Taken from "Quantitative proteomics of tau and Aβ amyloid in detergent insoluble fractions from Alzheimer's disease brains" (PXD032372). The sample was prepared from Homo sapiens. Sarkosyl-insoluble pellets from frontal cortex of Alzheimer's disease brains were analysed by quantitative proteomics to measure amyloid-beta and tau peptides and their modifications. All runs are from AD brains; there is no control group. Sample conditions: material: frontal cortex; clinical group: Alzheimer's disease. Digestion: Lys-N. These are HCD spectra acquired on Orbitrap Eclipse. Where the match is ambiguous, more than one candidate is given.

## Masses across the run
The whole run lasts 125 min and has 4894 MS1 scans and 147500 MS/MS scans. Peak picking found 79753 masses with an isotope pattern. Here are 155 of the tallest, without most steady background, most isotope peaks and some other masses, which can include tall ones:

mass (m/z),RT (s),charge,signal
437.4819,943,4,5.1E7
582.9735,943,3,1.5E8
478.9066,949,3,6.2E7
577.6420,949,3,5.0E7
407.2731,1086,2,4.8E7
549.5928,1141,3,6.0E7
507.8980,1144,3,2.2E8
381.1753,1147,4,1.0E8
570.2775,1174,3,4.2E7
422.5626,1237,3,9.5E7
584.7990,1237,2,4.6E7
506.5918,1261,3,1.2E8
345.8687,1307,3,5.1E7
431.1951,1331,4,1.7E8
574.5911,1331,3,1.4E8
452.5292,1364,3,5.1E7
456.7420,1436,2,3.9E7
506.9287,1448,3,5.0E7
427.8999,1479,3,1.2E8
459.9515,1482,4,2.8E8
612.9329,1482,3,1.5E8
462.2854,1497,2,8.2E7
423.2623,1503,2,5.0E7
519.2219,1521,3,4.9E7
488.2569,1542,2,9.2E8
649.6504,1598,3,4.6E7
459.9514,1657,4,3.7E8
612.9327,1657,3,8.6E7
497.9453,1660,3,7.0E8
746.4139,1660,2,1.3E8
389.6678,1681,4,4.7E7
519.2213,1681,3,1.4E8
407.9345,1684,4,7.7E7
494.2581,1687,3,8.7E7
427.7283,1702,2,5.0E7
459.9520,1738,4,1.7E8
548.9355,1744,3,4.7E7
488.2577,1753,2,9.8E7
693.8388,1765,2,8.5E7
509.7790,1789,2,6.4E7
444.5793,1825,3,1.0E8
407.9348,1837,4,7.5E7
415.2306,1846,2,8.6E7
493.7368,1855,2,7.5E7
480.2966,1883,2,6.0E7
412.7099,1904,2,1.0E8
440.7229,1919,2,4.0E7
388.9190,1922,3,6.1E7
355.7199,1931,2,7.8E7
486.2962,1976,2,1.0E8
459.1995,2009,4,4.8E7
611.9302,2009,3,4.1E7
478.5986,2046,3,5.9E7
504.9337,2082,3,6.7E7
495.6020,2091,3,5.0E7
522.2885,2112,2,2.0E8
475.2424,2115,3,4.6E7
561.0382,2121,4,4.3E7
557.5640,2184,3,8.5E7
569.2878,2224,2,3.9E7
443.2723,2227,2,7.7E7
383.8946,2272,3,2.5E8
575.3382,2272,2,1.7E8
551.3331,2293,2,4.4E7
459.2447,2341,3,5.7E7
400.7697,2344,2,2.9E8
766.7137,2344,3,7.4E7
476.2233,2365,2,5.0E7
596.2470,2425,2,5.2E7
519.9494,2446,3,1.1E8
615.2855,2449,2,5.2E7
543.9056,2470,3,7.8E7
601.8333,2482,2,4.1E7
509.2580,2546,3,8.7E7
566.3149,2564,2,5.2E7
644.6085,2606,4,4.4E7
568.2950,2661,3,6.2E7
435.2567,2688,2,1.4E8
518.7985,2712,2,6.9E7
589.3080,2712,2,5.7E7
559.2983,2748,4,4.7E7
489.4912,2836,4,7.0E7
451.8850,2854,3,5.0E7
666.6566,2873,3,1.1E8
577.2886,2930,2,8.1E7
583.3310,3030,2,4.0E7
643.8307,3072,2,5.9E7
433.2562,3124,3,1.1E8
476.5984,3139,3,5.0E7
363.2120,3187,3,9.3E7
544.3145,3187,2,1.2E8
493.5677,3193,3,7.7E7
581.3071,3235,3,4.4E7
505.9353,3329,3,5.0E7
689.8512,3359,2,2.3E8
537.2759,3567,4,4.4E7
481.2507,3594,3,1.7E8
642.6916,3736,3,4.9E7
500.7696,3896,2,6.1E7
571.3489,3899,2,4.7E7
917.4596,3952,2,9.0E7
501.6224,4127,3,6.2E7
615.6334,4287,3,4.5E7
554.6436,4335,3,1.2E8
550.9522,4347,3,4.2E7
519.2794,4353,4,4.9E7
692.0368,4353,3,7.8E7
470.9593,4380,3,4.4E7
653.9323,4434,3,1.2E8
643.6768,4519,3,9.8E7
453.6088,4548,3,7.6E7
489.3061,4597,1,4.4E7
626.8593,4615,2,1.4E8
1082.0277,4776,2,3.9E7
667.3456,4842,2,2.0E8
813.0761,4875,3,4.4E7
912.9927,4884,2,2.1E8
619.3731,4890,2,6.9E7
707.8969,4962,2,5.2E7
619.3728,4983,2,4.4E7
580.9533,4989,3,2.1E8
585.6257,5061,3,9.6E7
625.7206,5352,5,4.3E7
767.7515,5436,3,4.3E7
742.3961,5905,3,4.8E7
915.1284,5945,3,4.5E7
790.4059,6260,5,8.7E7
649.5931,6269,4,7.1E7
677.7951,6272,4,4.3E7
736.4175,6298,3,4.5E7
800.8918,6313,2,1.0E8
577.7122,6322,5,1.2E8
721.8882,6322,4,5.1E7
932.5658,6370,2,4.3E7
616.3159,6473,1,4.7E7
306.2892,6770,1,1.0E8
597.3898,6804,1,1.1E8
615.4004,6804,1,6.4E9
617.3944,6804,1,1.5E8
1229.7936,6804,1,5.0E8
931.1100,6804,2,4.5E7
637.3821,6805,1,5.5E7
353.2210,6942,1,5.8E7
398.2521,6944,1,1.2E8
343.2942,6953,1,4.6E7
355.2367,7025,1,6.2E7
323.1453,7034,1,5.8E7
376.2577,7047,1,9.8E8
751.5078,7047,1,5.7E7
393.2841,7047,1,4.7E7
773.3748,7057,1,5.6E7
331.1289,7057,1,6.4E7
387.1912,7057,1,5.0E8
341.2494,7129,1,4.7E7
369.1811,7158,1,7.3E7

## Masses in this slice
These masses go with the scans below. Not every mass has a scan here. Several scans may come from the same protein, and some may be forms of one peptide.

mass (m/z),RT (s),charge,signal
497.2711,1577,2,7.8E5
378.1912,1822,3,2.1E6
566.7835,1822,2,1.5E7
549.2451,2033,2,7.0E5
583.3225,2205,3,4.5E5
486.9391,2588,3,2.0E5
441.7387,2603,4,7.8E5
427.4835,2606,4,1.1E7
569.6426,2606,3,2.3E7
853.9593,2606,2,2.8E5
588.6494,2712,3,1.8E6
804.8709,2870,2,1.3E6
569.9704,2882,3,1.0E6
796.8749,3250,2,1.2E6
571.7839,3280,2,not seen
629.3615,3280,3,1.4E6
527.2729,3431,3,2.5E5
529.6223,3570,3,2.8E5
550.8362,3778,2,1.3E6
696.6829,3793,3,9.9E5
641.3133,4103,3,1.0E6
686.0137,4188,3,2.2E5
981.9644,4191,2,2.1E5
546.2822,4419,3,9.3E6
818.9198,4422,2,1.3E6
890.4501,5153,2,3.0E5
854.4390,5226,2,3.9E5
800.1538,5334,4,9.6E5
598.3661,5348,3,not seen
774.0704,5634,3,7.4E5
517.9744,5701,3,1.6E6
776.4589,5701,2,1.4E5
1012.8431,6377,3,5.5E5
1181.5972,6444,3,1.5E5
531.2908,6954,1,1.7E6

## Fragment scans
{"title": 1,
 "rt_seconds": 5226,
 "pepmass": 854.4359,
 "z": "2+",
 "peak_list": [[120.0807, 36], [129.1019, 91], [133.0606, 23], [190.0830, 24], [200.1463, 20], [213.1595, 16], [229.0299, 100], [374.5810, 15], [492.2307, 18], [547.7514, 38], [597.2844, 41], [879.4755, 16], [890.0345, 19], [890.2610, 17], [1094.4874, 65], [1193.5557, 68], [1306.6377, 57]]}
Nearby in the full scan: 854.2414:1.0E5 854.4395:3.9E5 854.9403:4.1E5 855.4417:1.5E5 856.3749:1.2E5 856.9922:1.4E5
Top hit: KTYSWDNAQVLLVGN
Certainty: 0.65
Not ruled out: KTYSWDNAQVILVGN, 0.25
Mass alone cannot separate the I and L versions.
Fragment assignments under the best match:
133.0606	y(1)
190.0830	y(2)
213.1595	int VL
547.7514	b(9) 2+
597.2844	b(10) 2+
1094.4874	b(9)
1193.5557	b(10)
1306.6377	b(11)

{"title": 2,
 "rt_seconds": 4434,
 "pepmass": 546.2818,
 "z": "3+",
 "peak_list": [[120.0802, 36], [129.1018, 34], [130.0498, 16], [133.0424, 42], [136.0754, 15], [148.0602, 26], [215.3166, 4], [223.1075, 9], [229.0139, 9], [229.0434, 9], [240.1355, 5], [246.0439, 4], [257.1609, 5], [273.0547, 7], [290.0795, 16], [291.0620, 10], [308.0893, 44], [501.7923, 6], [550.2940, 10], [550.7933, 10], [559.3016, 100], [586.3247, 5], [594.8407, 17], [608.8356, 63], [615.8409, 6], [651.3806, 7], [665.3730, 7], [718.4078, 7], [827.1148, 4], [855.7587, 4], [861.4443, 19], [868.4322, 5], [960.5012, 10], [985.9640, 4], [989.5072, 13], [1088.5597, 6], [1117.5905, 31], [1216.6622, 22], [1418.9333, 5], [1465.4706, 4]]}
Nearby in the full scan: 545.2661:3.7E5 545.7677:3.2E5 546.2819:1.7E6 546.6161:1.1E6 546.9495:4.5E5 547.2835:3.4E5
Top hit: KQTFERLVDVIC[Carbamidomethyl]E
Certainty: 0.99
Not ruled out: none in contention
Fragment assignments:
120.0802	b(2)-H2O 2+
130.0498	y(1)-H2O
133.0424	imm C(cam)
148.0602	y(1)
240.1355	b(2)-NH3
257.1609	b(2)
290.0795	y(2)-H2O
308.0893	y(2)
501.7923	b(8) 2+
550.2940	b(9)-H2O 2+
550.7933	b(9)-NH3 2+
559.3016	b(9) 2+
608.8356	b(10) 2+
665.3730	b(11) 2+
1117.5905	b(9)
1216.6622	b(10)

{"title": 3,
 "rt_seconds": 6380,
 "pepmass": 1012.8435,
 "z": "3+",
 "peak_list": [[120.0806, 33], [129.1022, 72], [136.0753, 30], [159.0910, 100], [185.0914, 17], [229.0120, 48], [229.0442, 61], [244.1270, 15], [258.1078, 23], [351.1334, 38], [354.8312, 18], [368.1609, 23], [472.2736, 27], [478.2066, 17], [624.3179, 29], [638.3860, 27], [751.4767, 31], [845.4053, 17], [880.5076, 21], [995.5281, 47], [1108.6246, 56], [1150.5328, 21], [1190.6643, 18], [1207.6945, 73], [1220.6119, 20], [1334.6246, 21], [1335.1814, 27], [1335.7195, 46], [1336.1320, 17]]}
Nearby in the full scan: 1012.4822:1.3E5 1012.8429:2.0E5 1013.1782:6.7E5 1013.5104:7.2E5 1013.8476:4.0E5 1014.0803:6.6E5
Top hit: KLAPEVLEDLVQNTEFSEQELKQWY
Certainty: 0.90
Not ruled out: none in contention
Fragment assignments:
120.0806	imm F
136.0753	imm Y
159.0910	imm W
258.1078	int EQ
368.1609	y(2)
478.2066	y(3)-H2O
624.3179	y(4)
638.3860	b(6)
751.4767	b(7)
880.5076	b(8)
995.5281	b(9)
1108.6246	b(10)
1190.6643	b(11)-NH3
1207.6945	b(11)
1335.1814	b(23) 2+

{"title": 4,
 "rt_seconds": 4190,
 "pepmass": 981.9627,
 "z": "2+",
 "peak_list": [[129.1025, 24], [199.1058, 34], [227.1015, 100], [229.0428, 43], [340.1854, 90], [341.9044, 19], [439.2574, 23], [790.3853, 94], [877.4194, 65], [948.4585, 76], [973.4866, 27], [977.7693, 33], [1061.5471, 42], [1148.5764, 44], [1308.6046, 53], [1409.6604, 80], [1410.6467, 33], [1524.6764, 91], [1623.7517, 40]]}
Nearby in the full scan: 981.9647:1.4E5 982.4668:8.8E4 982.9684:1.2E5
Top hit: PEIVDTC[Carbamidomethyl]SLASPASVC[Carbamidomethyl]RT
Certainty: 0.99
Not ruled out: none in contention
Fragment assignments:
199.1058	a(2)
227.1015	b(2)
340.1854	b(3)
439.2574	b(4)
790.3853	y(7)
877.4194	y(8)
948.4585	y(9)
1061.5471	y(10)
1148.5764	y(11)
1308.6046	y(12)
1409.6604	y(13)
1410.6467	b(14)-H2O
1524.6764	y(14)
1623.7517	y(15)

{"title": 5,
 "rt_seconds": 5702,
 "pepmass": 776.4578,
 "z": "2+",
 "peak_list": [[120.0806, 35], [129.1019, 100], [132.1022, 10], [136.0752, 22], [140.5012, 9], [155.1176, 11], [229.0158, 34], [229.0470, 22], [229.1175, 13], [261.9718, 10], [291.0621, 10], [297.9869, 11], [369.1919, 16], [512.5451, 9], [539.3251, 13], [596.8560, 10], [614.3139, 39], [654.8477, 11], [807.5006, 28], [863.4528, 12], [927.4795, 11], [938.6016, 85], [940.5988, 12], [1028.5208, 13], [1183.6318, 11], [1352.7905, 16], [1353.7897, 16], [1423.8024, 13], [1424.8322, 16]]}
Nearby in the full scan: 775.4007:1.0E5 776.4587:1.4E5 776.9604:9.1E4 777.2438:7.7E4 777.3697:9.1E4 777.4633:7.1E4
Top hit: KAAVEDPRVLLLDL
Certainty: 0.90
Not ruled out: none in contention
Fragment assignments:
132.1022	y(1)
229.1175	y(2)-H2O
596.8560	b(11) 2+
614.3139	b(6)
938.6016	y(8)
1352.7905	y(12)
1353.7897	y(12) 13C
1423.8024	y(13)

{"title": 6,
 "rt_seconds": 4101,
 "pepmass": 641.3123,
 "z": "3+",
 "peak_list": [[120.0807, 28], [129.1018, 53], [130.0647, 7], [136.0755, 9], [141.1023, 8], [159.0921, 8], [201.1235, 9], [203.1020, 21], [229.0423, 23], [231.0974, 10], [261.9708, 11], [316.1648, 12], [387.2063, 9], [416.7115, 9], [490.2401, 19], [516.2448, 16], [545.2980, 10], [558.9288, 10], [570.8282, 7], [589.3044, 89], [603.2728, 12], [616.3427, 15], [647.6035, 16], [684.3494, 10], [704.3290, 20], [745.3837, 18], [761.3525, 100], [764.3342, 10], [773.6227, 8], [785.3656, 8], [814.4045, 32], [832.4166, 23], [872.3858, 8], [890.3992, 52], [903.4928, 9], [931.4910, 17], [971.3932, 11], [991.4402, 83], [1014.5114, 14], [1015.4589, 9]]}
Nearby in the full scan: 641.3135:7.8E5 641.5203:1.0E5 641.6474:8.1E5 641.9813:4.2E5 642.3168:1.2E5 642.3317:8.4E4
Top hit: KTPAFAESVTEGDVRWE
Certainty: 0.99
Not ruled out: none in contention
Fragment assignments:
120.0807	imm F
159.0921	imm W
201.1235	int VT
203.1020	int TE-CO
231.0974	int TE
316.1648	int PAF
416.7115	b(8) 2+
490.2401	y(3)
516.2448	int PAFAE
545.2980	b(5)
589.3044	y(4)
603.2728	int PAFAES
616.3427	b(6)
704.3290	y(5)
745.3837	b(7)
761.3525	y(6)
814.4045	b(8)-H2O
832.4166	b(8)
872.3858	y(7)-H2O
890.3992	y(7)
903.4928	a(9)
931.4910	b(9)
991.4402	y(8)
1014.5114	b(10)-H2O

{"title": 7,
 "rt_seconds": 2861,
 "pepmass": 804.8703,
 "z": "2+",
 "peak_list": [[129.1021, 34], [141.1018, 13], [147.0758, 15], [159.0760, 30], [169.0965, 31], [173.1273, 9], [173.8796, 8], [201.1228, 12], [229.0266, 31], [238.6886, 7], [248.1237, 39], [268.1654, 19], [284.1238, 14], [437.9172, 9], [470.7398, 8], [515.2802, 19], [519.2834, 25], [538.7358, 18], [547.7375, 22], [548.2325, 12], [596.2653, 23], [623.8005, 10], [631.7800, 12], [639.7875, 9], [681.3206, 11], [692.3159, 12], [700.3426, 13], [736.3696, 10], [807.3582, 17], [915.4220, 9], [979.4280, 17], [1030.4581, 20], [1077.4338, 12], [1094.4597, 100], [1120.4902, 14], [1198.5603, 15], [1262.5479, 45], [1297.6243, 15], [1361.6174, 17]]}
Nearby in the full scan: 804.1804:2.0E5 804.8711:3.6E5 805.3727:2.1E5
Top hit: KM[Oxidation]SESLDTADPAVTGA
Certainty: 0.99
Not ruled out: none in contention
Fragment assignments:
141.1018	int PA-CO
147.0758	y(2)
159.0760	int TG
169.0965	int PA
173.1273	int SL-CO
201.1228	int SL
248.1237	y(3)
268.1654	int PAV
284.1238	int ADP
515.2802	y(6)
538.7358	b(10)-H2O 2+
547.7375	b(10) 2+
596.2653	b(11) 2+
631.7800	b(12) 2+
681.3206	b(13) 2+
692.3159	b(6)
807.3582	b(7)
979.4280	b(9)
1030.4581	b(10)-CH4SO
1077.4338	b(10)-NH3
1094.4597	b(10)
1198.5603	b(12)-CH4SO
1262.5479	b(12)
1297.6243	b(13)-CH4SO
1361.6174	b(13)

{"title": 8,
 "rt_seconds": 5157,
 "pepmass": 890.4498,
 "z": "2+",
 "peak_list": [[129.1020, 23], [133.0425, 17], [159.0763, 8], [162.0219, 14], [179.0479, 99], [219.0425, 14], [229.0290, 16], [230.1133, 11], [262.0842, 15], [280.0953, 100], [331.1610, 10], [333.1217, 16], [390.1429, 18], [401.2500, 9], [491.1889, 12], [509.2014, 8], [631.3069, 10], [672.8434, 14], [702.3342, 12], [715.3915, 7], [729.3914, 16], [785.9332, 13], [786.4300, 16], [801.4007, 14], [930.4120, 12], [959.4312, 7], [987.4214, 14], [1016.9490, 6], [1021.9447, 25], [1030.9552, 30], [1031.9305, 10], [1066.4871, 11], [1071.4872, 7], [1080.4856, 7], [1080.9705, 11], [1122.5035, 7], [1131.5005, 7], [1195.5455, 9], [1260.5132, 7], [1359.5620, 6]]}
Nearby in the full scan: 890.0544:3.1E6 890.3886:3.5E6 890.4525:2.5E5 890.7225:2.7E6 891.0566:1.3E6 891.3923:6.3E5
Top hit: unidentified

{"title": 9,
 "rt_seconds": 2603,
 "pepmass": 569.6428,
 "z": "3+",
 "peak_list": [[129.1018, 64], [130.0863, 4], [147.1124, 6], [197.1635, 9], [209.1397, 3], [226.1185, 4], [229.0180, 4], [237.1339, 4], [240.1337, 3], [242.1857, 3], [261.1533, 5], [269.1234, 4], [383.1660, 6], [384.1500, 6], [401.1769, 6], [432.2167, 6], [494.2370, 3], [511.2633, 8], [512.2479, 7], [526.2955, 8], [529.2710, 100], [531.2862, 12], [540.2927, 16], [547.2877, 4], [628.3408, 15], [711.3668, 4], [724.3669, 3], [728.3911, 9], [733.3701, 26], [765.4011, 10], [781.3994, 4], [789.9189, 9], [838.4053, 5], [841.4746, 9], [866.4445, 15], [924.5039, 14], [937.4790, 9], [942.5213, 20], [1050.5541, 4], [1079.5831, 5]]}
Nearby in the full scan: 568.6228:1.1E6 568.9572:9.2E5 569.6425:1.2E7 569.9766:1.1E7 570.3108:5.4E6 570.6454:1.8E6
Top hit: KIGSLDNITHVPGGGNK
Certainty: 0.99
Not ruled out: none in contention
Fragment assignments:
129.1018	y(1)-H2O
130.0863	y(1)-NH3
147.1124	y(1)
209.1397	int HV-CO
237.1339	int HV
242.1857	b(2)
261.1533	y(2)
269.1234	int PGGG
383.1660	int PGGGN
432.2167	y(5)
512.2479	y(6)-NH3
529.2710	y(6)
531.2862	b(10)-H2O 2+
540.2927	b(10) 2+
547.2877	y(11) 2+
628.3408	y(7)
711.3668	b(7)-NH3
724.3669	y(15)-H2O 2+
728.3911	b(7)
733.3701	y(15) 2+
765.4011	y(8)
781.3994	y(16)-NH3 2+
789.9189	y(16) 2+
841.4746	b(8)
866.4445	y(9)
924.5039	b(9)-H2O
942.5213	b(9)
1079.5831	b(10)

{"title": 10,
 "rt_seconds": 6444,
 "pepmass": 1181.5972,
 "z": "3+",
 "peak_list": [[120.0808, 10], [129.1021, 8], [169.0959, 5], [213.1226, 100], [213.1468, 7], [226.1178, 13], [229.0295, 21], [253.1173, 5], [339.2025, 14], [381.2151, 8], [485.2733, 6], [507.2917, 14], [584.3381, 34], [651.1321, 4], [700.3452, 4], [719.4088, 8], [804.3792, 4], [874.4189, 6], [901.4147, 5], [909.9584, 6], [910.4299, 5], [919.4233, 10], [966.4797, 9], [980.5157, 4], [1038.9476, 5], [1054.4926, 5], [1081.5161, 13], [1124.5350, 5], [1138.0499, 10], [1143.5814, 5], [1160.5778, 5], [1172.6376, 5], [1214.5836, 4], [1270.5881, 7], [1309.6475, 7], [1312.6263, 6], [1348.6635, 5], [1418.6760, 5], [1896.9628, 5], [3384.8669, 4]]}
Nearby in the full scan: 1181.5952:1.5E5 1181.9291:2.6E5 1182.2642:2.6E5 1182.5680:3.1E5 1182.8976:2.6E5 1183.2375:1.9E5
Top hit: KAGEVVPPAMYQFSQYVC[Carbamidomethyl]QQTGLQIPQLPAPP
Certainty: 0.60
Not ruled out: none in contention
Fragment assignments:
120.0808	b(3)-H2O 2+
169.0959	int PA
213.1226	y(2)
226.1178	int PQ
339.2025	int QIP
381.2151	y(4)
485.2733	b(5)
507.2917	int PQLPA
584.3381	b(6)
719.4088	y(7)
980.5157	b(10)
1143.5814	b(11)

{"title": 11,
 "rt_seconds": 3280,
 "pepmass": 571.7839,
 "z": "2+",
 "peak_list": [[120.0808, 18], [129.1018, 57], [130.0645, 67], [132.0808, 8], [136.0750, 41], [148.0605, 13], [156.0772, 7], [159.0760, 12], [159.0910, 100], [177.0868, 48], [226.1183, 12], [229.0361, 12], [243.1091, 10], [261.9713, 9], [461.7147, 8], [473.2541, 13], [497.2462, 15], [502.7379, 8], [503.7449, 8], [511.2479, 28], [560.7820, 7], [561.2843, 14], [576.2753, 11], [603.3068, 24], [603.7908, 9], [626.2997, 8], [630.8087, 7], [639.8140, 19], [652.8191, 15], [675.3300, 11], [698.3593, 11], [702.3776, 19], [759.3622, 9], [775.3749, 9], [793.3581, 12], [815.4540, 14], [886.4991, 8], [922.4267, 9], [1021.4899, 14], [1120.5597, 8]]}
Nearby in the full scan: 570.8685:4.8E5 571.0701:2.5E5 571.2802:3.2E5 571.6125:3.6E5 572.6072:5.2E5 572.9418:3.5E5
Top hit: no peptide assigned

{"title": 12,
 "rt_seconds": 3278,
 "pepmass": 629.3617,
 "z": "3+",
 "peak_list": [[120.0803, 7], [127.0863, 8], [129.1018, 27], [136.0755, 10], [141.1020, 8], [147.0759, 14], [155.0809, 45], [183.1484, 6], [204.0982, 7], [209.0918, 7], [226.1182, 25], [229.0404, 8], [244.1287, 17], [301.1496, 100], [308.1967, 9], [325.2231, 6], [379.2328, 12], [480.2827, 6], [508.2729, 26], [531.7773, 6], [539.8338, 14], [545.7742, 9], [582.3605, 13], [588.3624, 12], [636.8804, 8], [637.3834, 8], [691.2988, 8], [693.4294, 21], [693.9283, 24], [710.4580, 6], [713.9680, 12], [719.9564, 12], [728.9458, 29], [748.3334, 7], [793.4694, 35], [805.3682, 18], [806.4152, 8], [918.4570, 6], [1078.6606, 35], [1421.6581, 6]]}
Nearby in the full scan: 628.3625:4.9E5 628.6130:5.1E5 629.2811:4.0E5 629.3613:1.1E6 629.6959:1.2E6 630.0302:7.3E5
Top hit: KPVSAVKPTVAPPLAEPGAG
Certainty: 0.99
Not ruled out: none in contention
Fragment assignments:
127.0863	int PG-CO
147.0759	y(2)
155.0809	int PG
204.0982	y(3)
226.1182	int PGA
301.1496	y(4)
308.1967	b(3)-NH3
325.2231	b(3)
379.2328	int APPL
508.2729	int PPLAE
539.8338	b(11) 2+
582.3605	b(6)
588.3624	b(12) 2+
636.8804	b(13) 2+
637.3834	b(13) 2+ 13C
693.4294	b(14) 2+
693.9283	b(14) 2+ 13C
710.4580	b(7)
728.9458	b(15) 2+
793.4694	b(16) 2+
1078.6606	b(11)

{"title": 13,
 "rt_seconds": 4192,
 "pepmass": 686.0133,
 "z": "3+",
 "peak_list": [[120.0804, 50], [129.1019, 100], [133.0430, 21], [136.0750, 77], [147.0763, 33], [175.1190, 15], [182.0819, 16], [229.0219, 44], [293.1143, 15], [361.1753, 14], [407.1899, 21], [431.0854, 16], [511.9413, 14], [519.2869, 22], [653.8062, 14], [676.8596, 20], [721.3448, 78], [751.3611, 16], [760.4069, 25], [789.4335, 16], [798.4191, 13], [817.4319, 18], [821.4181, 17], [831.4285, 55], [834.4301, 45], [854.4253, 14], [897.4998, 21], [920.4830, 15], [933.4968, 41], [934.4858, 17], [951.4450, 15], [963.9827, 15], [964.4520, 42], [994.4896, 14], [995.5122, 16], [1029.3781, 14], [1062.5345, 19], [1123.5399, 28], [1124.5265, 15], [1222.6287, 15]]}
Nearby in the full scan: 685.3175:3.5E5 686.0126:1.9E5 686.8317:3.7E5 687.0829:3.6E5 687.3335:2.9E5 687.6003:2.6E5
Top hit: KFQDLGAAYEVLSDSEKR
Certainty: 0.90
Not ruled out: none in contention
Fragment assignments:
120.0804	imm F
136.0750	imm Y
175.1190	y(1)
293.1143	int YE
361.1753	y(6) 2+
519.2869	y(4)
721.3448	y(6)
760.4069	b(7)
831.4285	b(8)
834.4301	y(7)
933.4968	y(8)
994.4896	b(9)
1062.5345	y(9)
1123.5399	b(10)
1222.6287	b(11)

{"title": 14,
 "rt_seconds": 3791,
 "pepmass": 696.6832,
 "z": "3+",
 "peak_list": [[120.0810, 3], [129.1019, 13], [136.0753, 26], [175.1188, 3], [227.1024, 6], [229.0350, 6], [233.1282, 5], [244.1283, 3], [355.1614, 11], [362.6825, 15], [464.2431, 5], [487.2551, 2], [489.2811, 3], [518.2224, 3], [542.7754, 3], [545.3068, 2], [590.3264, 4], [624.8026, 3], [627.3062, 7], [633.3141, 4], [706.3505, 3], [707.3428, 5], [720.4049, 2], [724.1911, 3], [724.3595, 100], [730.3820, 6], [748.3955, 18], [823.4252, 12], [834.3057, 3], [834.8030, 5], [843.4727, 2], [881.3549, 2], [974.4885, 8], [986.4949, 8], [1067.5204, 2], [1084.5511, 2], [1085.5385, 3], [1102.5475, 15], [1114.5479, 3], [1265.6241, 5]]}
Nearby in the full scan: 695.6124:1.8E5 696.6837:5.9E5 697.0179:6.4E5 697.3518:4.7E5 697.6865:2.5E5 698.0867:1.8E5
Top hit: KFNVTGTPEQYVPYSTTR
Certainty: 0.99
Not ruled out: none in contention
Fragment assignments:
120.0810	imm F
136.0753	imm Y
175.1188	y(1)
227.1024	int PE
355.1614	int PEQ
362.6825	y(6) 2+
464.2431	y(4)
489.2811	b(4)
518.2224	int PEQY
542.7754	b(10)-H2O 2+
590.3264	b(5)
624.8026	b(11)-NH3 2+
627.3062	y(5)
633.3141	b(11) 2+
706.3505	y(6)-H2O
707.3428	y(6)-NH3
720.4049	a(7)
724.3595	y(6)
730.3820	b(7)-H2O
748.3955	b(7)
823.4252	y(7)
974.4885	b(9)
986.4949	y(8)
1084.5511	b(10)-H2O
1102.5475	b(10)
1114.5479	y(9)
1265.6241	b(11)

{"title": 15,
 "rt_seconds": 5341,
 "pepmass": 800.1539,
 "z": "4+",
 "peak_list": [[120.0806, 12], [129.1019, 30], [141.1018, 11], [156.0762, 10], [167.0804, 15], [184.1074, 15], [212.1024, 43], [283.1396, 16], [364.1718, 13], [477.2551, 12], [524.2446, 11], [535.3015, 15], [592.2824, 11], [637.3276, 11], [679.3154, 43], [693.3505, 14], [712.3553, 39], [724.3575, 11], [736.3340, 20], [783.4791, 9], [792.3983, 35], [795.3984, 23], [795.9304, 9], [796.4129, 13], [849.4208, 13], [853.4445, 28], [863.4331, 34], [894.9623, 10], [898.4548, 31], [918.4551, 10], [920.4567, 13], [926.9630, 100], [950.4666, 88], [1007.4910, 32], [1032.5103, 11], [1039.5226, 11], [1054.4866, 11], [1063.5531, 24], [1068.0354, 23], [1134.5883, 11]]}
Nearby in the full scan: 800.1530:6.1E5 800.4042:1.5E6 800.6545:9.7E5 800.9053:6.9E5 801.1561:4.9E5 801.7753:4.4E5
Top hit: KM[Oxidation]VIDM[Oxidation]VLATDMSKHMTLLADLKTMVET
Certainty: 0.60
Not ruled out: none in contention
Fragment assignments:
693.3505	b(18) 3+
849.4208	b(7)
918.4551	y(8)-H2O
1007.4910	y(9)
1032.5103	y(18) 2+
1039.5226	b(18) 2+
1134.5883	b(10)

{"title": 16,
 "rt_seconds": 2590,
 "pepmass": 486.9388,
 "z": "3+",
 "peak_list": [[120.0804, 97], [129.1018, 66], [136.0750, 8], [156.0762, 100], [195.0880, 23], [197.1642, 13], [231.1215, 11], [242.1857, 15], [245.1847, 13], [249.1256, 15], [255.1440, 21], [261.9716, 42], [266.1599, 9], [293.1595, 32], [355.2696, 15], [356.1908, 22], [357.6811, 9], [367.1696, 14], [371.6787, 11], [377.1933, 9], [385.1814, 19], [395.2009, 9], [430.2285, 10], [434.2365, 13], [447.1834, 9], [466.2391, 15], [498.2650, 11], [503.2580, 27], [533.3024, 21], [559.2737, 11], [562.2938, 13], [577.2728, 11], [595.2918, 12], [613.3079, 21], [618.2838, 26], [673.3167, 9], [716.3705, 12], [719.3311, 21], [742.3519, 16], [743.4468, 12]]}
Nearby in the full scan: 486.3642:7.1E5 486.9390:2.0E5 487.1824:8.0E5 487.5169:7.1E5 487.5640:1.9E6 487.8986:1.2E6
Top hit: KYGVNPGPIVGTTR
Certainty: 0.90
Not ruled out: none in contention
Fragment assignments:
136.0750	imm Y
434.2365	y(4)
533.3024	y(5)
562.2938	b(5)
716.3705	b(7)
743.4468	y(7)
Probably co-isolated: KHEAFETDFTVH (3+, m/z 487.56): y(1) 156.0762, y(2) 255.1440, b(2) 266.1599, y(3) 356.1908, b(3) 395.2009, b(4) 466.2391, y(4) 503.2580, b(5) 613.3079, y(5) 618.2838, y(6) 719.3311, b(6) 742.3519

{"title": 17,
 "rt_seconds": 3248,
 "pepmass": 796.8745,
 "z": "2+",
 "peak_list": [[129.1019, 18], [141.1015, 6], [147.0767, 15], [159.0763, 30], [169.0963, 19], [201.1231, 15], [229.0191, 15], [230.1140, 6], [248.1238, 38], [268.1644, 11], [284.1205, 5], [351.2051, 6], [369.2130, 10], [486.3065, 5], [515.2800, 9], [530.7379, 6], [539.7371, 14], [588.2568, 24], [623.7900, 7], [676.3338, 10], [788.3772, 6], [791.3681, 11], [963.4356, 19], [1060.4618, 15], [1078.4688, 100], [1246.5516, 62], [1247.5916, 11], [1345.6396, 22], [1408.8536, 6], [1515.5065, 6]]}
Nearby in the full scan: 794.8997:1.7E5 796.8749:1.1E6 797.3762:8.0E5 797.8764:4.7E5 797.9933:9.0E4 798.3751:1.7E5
Compared with scan 7, this peptide measures about 15.99 Da lighter. The peaks in common include that scan's y(2), y(3) and y(6). Shifted by that mass, divided by the ion's charge: that scan's b(6) to 676.3338, b(7) to 791.3681, b(9) to 963.4356, b(10) to 1078.4688, b(10) 2+ to 539.7371.
Top hit: KMSESLDTADPAVTGA
Certainty: 0.99
Not ruled out: none in contention
Fragment assignments:
141.1015	int PA-CO
147.0767	y(2)
159.0763	int TG
169.0963	int PA
201.1231	int SL
230.1140	y(3)-H2O
248.1238	y(3)
268.1644	int PAV
369.2130	int PAVT
515.2800	y(6)
530.7379	b(10)-H2O 2+
539.7371	b(10) 2+
588.2568	b(11) 2+
623.7900	b(12) 2+
676.3338	b(6)
788.3772	precursor-NH3 2+
791.3681	b(7)
963.4356	b(9)
1060.4618	b(10)-H2O
1078.4688	b(10)
1246.5516	b(12)
1345.6396	b(13)

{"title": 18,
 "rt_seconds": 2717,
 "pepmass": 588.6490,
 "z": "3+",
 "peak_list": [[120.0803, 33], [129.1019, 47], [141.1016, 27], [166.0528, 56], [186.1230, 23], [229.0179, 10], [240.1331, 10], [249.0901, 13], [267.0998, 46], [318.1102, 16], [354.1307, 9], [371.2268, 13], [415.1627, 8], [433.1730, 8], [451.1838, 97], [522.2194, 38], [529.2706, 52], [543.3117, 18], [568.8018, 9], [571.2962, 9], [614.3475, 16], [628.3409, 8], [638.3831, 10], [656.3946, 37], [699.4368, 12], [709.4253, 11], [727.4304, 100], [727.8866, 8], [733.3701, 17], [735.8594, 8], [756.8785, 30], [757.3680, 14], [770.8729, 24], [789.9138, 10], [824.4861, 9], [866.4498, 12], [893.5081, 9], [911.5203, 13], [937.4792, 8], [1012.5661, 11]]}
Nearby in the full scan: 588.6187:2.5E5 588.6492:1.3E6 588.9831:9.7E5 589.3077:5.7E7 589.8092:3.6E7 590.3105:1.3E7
Top hit: K[Carbamidomethyl]IGSLDNITHVPGGGNK
Certainty: 0.20
Not ruled out: [Carbamidomethyl]-KIGSLDNITHVPGGGNK, 0.15
The peaks do not settle the modification site.
Fragment assignments under the best match:
129.1019	y(1)-H2O
141.1016	b(2)-H2O 2+
529.2706	y(6)
568.8018	b(10) 2+
628.3409	y(7)
733.3701	y(15) 2+
789.9138	y(16) 2+
866.4498	y(9)

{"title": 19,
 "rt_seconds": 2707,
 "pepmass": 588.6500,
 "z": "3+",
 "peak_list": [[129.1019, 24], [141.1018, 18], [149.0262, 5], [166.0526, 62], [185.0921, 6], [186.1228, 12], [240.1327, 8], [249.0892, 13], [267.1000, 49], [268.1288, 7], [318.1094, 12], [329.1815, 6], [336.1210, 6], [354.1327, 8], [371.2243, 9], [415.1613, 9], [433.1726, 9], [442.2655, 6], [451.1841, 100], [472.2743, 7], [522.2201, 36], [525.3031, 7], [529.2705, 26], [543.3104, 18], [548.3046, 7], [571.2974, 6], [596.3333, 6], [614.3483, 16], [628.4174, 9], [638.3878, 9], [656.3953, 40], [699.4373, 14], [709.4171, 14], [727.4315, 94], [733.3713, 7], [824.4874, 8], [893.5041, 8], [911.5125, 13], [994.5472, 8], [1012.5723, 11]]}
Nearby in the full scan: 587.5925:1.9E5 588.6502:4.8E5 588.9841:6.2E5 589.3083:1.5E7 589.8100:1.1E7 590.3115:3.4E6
Top hit: KIGSLDNITH[Carbamidomethyl]VPGGGNK
Certainty: 0.25
Not ruled out: none in contention
Fragment assignments:
129.1019	y(1)-H2O
141.1018	b(3)-H2O 2+
529.2705	y(6)
596.3333	b(6)-H2O
614.3483	b(6)
733.3713	y(14) 2+

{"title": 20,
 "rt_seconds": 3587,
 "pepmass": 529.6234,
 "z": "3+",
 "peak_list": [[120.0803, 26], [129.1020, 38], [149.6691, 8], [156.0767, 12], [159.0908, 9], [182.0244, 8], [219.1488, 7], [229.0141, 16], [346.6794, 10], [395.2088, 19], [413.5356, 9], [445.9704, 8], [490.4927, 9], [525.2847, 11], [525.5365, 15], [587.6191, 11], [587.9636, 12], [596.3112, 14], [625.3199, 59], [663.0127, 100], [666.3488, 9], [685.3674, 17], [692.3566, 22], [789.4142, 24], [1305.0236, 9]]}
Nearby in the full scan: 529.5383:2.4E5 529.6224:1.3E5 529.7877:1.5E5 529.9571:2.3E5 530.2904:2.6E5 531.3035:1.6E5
Top hit: KIQEWIPPSTPYK
Certainty: 0.90
Not ruled out: none in contention
Fragment assignments:
129.1020	y(1)-H2O
159.0908	imm W
346.6794	y(6) 2+
395.2088	y(7) 2+
685.3674	b(5)
692.3566	y(6)
789.4142	y(7)

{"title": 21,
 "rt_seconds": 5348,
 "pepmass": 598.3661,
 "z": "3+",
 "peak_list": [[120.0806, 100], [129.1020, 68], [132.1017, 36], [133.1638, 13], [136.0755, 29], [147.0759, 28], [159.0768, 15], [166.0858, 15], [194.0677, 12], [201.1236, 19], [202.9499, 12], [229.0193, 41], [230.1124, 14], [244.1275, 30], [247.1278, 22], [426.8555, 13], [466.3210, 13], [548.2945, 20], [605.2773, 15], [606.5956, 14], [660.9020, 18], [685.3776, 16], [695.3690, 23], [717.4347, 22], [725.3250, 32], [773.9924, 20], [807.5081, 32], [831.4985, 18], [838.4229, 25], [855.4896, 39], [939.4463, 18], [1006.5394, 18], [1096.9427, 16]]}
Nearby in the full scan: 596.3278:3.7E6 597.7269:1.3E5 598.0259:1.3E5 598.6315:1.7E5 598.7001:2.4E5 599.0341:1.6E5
Top hit: KIKAAVEDPRVLLLDL
Certainty: 0.90
Not ruled out: none in contention
Fragment assignments:
132.1017	y(1)
247.1278	y(2)
660.9020	b(12) 2+
773.9924	b(14) 2+
831.4985	b(15) 2+
855.4896	b(8)

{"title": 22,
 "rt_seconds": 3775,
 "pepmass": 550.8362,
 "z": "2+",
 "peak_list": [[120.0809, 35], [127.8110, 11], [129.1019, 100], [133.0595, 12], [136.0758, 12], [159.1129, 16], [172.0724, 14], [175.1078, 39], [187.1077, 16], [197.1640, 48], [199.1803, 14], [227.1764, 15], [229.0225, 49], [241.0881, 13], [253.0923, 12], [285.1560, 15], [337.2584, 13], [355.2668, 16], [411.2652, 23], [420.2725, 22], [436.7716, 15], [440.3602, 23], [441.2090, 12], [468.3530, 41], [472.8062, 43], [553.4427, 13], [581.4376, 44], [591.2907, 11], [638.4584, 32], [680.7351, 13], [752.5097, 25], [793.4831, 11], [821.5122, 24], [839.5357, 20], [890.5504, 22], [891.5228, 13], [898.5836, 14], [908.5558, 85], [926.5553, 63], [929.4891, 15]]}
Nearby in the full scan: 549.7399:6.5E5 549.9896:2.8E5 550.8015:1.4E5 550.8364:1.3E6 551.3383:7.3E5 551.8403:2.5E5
Top hit: KILIIGNSSVG
Certainty: 0.65
Not ruled out: KLLIIGNSSVG, 0.25; KLLLIGNSSVG, 0.10
Mass alone cannot separate the I and L versions.
Fragment assignments under the best match:
159.1129	int SV-CO
172.0724	int GN
175.1078	y(2)
187.1077	int SV
199.1803	int IL-CO
227.1764	int IL
285.1560	int IGN
337.2584	b(3)-H2O
355.2668	b(3)
411.2652	b(8)-H2O 2+
420.2725	b(8) 2+
440.3602	a(4)
468.3530	b(4)
553.4427	a(5)
581.4376	b(5)
638.4584	b(6)
752.5097	b(7)
821.5122	b(8)-H2O
839.5357	b(8)
908.5558	b(9)-H2O
926.5553	b(9)

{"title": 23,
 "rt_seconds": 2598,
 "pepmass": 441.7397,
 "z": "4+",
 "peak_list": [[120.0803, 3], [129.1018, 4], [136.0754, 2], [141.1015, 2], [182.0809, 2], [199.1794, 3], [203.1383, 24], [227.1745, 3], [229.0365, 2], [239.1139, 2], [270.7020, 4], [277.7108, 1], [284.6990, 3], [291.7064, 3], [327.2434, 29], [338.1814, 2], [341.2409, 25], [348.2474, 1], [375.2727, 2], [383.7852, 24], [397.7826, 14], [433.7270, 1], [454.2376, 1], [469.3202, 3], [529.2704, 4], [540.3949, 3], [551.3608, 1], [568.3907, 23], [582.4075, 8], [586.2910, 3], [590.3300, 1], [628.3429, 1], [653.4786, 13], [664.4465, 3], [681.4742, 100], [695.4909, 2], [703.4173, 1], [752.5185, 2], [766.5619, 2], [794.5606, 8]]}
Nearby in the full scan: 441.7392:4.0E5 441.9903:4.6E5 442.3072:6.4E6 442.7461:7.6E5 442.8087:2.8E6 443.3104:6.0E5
Top hit: KVLQLINDNTATALSY
Certainty: 0.20
Not ruled out: KIGSLD[Carbamidomethyl]NITHVPGGGNK, 0.15; [Carbamidomethyl]-KIGSLDNITHVPGGGNK, 0.15
Fragment assignments under the best match:
136.0754	imm Y
182.0809	y(1)
291.7064	b(5) 2+
348.2474	b(6) 2+
469.3202	b(4)
582.4075	b(5)
695.4909	b(6)

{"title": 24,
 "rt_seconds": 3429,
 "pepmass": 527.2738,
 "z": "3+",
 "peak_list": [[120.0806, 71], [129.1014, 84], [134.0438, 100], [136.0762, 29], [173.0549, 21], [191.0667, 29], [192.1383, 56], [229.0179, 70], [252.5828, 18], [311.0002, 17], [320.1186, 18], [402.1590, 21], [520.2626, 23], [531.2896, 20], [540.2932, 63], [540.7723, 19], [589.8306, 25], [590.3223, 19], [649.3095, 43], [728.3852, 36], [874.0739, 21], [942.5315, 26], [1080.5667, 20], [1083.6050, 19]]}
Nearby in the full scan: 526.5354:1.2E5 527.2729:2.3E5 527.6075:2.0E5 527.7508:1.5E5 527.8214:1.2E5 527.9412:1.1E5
Relative to scan 9, the neutral mass is about 127.11 Da lighter. Recurring here: that scan's b(7), b(9) and b(10) 2+. Moved by the same mass: scan 9's y(2) to 134.0438 (y(1) here), y(6) to 402.1590 (y(5) here).
Top hit: KIGSLDNITHVPGGGN[Deamidated]
Certainty: 0.90
Not ruled out: none in contention
Fragment assignments:
134.0438	y(1)
173.0549	y(2)-H2O
191.0667	y(2)
402.1590	y(5)
531.2896	b(10)-H2O 2+
540.2932	b(10) 2+
589.8306	b(11) 2+
728.3852	b(7)
942.5315	b(9)

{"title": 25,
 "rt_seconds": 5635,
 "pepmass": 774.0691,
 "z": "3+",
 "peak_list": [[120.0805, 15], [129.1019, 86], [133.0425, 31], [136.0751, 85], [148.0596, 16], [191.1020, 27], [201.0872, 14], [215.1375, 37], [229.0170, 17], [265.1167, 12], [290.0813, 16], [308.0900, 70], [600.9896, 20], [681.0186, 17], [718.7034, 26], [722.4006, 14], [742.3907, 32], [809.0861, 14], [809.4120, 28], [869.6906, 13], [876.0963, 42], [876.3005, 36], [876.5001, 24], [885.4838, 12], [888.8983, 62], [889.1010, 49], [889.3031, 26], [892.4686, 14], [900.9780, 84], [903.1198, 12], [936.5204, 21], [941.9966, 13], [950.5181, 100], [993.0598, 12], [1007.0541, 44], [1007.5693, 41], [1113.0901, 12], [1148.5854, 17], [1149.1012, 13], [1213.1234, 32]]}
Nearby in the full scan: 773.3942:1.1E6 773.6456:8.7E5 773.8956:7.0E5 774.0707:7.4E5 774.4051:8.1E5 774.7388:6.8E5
Compared with scan 2, this peptide measures about 683.36 Da heavier. Recurring here: scan 2's y(1) and y(2). Shifted by that mass, divided by the ion's charge: that scan's b(9) 2+ to 900.9780 (b(15) 2+ here), b(10) 2+ to 950.5181 (b(16) 2+ here), b(11) 2+ to 1007.0541 (b(17) 2+ here).
Top hit: KDNINVKQTFERLVDVIC[Carbamidomethyl]E
Certainty: 0.60
Not ruled out: none in contention
Fragment assignments:
120.0805	imm F
133.0425	imm C(cam)
148.0596	y(1)
290.0813	y(2)-H2O
308.0900	y(2)
892.4686	b(15)-NH3 2+
900.9780	b(15) 2+
941.9966	b(16)-NH3 2+
950.5181	b(16) 2+
1007.0541	b(17) 2+

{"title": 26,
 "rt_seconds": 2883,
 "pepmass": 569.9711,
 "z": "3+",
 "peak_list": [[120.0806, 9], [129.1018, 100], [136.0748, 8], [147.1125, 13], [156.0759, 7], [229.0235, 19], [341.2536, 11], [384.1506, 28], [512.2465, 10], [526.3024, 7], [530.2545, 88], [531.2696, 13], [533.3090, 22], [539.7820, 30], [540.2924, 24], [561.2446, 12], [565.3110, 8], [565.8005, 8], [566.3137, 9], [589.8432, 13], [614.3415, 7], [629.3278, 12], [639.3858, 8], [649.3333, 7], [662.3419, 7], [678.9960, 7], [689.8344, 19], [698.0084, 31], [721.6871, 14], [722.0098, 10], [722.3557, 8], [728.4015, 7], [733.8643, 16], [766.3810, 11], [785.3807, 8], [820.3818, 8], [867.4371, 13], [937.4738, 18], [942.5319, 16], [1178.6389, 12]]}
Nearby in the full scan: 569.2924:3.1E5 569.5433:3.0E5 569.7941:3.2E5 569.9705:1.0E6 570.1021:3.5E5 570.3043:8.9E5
Relative to scan 9, this peptide measures about 0.98 Da heavier. Shared peaks include scan 9's b(7), b(9), b(10) 2+ and y(1). Moved by the same mass, divided by the ion's charge: that scan's y(6) to 530.2545, y(7) to 629.3278, y(8) to 766.3810, y(9) to 867.4371, y(15) 2+ to 733.8643.
Top hit: KIGSLDNITHVPGGGN[Deamidated]K
Certainty: 0.95
Not ruled out: none in contention
Fragment assignments:
129.1018	y(1)-H2O
147.1125	y(1)
384.1506	int PGGGN[Deamidated]
530.2545	y(6)
540.2924	b(10) 2+
614.3415	b(6)
629.3278	y(7)
728.4015	b(7)
733.8643	y(15) 2+
766.3810	y(8)
867.4371	y(9)
942.5319	b(9)
1178.6389	b(11)

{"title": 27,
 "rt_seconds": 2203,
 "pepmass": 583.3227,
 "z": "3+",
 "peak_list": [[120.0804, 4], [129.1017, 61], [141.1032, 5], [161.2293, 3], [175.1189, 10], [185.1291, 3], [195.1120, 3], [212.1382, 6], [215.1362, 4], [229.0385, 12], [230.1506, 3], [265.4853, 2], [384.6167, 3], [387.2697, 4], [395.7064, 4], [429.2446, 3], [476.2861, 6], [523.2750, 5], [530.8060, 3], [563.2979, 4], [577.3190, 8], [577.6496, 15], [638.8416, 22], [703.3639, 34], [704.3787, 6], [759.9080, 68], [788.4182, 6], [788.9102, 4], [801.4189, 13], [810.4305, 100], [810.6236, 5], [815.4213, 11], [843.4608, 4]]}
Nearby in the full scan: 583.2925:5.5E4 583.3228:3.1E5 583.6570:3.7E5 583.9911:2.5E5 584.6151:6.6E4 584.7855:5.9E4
Top hit: KTIESETVRTSEVLR
Certainty: 0.99
Not ruled out: none in contention
Fragment assignments:
175.1189	y(1)
212.1382	b(2)-H2O
215.1362	int TI
230.1506	b(2)
387.2697	y(3)
530.8060	y(9) 2+
577.3190	precursor-H2O 3+
577.6496	precursor-NH3 3+
638.8416	y(11) 2+
703.3639	y(12) 2+
759.9080	y(13) 2+
801.4189	y(14)-H2O 2+
810.4305	y(14) 2+
843.4608	y(7)-NH3

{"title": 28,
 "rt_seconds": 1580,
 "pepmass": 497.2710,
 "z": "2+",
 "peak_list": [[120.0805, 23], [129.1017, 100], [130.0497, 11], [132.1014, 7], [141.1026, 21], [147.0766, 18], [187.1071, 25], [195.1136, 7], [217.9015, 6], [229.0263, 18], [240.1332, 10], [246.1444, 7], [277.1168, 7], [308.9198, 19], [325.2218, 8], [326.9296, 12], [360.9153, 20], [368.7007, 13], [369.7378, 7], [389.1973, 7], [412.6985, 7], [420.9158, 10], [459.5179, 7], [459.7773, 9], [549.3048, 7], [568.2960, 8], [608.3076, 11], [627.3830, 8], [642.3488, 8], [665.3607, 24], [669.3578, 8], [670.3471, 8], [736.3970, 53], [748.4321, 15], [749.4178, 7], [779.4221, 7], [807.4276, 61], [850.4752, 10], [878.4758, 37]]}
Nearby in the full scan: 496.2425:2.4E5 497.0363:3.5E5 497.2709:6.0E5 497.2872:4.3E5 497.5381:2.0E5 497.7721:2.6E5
Top hit: KPAEAPAAAAP
Certainty: 0.90
Not ruled out: none in contention
Fragment assignments:
187.1071	y(2)
240.1332	b(5)-H2O 2+
368.7007	b(8) 2+
665.3607	b(7)
736.3970	b(8)
807.4276	b(9)
850.4752	a(10)
878.4758	b(10)

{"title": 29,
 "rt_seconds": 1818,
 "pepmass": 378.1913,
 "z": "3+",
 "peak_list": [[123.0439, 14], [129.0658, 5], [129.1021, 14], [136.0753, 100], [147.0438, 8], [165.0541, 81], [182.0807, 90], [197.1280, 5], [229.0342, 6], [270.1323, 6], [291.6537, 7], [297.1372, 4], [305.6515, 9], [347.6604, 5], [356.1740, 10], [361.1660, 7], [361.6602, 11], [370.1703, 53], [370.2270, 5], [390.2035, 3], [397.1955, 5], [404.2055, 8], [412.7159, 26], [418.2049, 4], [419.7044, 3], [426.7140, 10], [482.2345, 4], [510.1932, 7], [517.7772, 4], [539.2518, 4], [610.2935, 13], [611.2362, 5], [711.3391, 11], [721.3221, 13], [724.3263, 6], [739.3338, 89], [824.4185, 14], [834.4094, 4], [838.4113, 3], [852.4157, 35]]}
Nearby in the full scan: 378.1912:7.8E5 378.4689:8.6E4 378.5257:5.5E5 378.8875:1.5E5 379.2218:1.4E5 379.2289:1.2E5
Top hit: KTDHGAEIVY
Certainty: 0.99
Not ruled out: none in contention
Fragment assignments:
129.0658	int GA
136.0753	imm Y
182.0807	y(1)
270.1323	b(5) 2+
297.1372	b(6)-NH3 2+
305.6515	b(6) 2+
361.1660	b(7)-H2O 2+
361.6602	b(7)-NH3 2+
370.1703	b(7) 2+
418.2049	b(8)-NH3 2+
426.7140	b(8) 2+
482.2345	b(4)
539.2518	b(5)
610.2935	b(6)
711.3391	a(7)
721.3221	b(7)-H2O
739.3338	b(7)
824.4185	a(8)
834.4094	b(8)-H2O
852.4157	b(8)

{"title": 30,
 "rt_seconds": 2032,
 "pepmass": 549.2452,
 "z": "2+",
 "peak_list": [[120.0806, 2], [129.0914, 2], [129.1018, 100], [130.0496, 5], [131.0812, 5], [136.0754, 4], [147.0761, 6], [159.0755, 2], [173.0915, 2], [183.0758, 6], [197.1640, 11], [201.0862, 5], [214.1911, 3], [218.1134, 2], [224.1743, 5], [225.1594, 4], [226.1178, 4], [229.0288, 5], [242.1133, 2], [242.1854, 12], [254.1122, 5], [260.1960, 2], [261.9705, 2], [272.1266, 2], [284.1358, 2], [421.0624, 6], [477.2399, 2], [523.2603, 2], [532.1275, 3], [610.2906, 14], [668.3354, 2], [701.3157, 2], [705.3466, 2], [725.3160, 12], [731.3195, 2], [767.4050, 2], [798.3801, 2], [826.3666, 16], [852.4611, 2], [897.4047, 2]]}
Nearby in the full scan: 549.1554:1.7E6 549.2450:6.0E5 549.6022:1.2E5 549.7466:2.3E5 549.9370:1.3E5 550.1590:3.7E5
Top hit: [Acetyl]-ASATDSRYGQ
Certainty: 0.99
Not ruled out: none in contention
Fragment assignments:
130.0496	y(1)-NH3
136.0754	imm Y
147.0761	y(1)
173.0915	a(2)
183.0758	b(2)-H2O
201.0862	b(2)
254.1122	b(3)-H2O
272.1266	b(3)
523.2603	y(4)
610.2906	y(5)
725.3160	y(6)
731.3195	b(7)
826.3666	y(7)
897.4047	y(8)

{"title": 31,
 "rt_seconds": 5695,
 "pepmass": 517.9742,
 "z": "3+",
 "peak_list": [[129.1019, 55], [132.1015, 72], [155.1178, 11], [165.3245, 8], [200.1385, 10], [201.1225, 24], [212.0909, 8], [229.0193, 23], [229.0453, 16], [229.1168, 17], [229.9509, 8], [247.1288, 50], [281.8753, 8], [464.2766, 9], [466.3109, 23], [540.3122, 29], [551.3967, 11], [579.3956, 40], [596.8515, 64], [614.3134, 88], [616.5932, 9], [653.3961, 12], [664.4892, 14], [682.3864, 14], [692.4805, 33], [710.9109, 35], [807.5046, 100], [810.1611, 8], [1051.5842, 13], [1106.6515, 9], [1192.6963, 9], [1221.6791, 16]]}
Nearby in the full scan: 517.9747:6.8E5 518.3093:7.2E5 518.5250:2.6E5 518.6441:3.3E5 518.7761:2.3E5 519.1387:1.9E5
Same neutral mass as scan 5, in a different charge state and at about the same time. The peaks in common include that scan's b(6), b(11) 2+ and y(1).
Top hit: KAAVEDPRVLLLDL
Certainty: 0.90
Not ruled out: none in contention
Fragment assignments:
132.1015	y(1)
200.1385	b(2)
229.1168	y(2)-H2O
247.1288	y(2)
466.3109	int PRVL
540.3122	b(10) 2+
579.3956	int PRVLL
596.8515	b(11) 2+
614.3134	b(6)
653.3961	b(12) 2+
692.4805	int PRVLLL
710.9109	b(13) 2+
1192.6963	b(11)

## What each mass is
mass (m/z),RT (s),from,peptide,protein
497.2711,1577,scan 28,KPAEAPAAAAP,DLST
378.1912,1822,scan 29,KTDHGAEIVY,MAPT
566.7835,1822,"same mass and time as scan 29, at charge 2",KTDHGAEIVY,MAPT
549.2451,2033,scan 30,[Acetyl]-ASATDSRYGQ,RAB3A
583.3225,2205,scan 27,KTIESETVRTSEVLR,TIMM44
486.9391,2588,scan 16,KYGVNPGPIVGTTR,TMPO
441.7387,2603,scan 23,KVLQLINDNTATALSY (only a guess),-
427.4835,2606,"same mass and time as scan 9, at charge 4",KIGSLDNITHVPGGGNK,MAPT
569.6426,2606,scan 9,KIGSLDNITHVPGGGNK,MAPT
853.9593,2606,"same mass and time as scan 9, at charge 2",KIGSLDNITHVPGGGNK,MAPT
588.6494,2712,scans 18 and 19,KIGSLDNITH[Carbamidomethyl]VPGGGNK (only a guess),"MAPT, if the peptide is right"
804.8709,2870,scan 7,KM[Oxidation]SESLDTADPAVTGA,RAB3A
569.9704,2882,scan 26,KIGSLDNITHVPGGGN[Deamidated]K,MAPT
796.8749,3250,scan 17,KMSESLDTADPAVTGA,RAB3A
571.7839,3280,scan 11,unlabelled,-
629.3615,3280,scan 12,KPVSAVKPTVAPPLAEPGAG,DLST
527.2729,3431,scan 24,KIGSLDNITHVPGGGN[Deamidated],MAPT
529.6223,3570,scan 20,KIQEWIPPSTPYK,NDUFA12
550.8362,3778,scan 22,KILIIGNSSVG (I or L uncertain),RAB3A (or a close relative)
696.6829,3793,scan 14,KFNVTGTPEQYVPYSTTR,NDUFA12
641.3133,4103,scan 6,KTPAFAESVTEGDVRWE,DLST
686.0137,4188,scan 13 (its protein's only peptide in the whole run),KFQDLGAAYEVLSDSEKR,DNAJB11 (rests on one peptide)
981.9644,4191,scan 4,PEIVDTC[Carbamidomethyl]SLASPASVC[Carbamidomethyl]RT,LTA4H
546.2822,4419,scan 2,KQTFERLVDVIC[Carbamidomethyl]E,RAB3A
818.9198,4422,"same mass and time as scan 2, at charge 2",KQTFERLVDVIC[Carbamidomethyl]E,RAB3A
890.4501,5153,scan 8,unlabelled,-
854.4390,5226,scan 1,KTYSWDNAQVLLVGN (I or L uncertain),RAB3A (or a close relative)
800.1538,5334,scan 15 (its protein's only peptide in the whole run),KM[Oxidation]VIDM[Oxidation]VLATDMSKHMTLLADLKTMVET (uncertain),"PDE4A, if the peptide is right (rests on one peptide)"
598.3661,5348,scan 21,KIKAAVEDPRVLLLDL,DLST
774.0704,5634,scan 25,KDNINVKQTFERLVDVIC[Carbamidomethyl]E (uncertain),"RAB3A, if the peptide is right"
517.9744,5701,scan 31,KAAVEDPRVLLLDL,DLST
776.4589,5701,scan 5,KAAVEDPRVLLLDL,DLST
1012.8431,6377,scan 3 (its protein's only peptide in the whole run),KLAPEVLEDLVQNTEFSEQELKQWY,HPCAL4 (rests on one peptide)
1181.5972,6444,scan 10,KAGEVVPPAMYQFSQYVC[Carbamidomethyl]QQTGLQIPQLPAPP (uncertain),"MICOS13, if the peptide is right"
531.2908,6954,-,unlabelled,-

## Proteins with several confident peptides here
- Scans 1, 2, 7, 17, 22 and 30: 5 peptides of Ras-related protein Rab-3A (RAB3A, P20336). These scans cover residues 2-11, 24-34, 121-135 and 173-201 of its 220 residues. 2 of the peptides could also come from a close relative. Scan 25 may belong here too.
- Scans 5, 6, 12, 21, 28 and 31: 5 peptides of Dihydrolipoyllysine-residue succinyltransferase component of 2-oxoglutarate dehydrogenase complex, mitochondrial (DLST, P36957). These scans cover residues 74-90, 154-164, 197-216 and 438-453 of its 453 residues.
- Scans 9, 24, 26 and 29: 3 peptides of Microtubule-associated protein tau (MAPT, P10636). These scans cover residues 670-686 and 702-711 of its 758 residues. Scans 18 and 19 may belong here too.
- Scans 14 and 20: 2 peptides of NADH dehydrogenase [ubiquinone] 1 alpha subcomplex subunit 12 (NDUFA12, Q9UI09). These scans cover residues 114-131 and 133-145 of its 145 residues.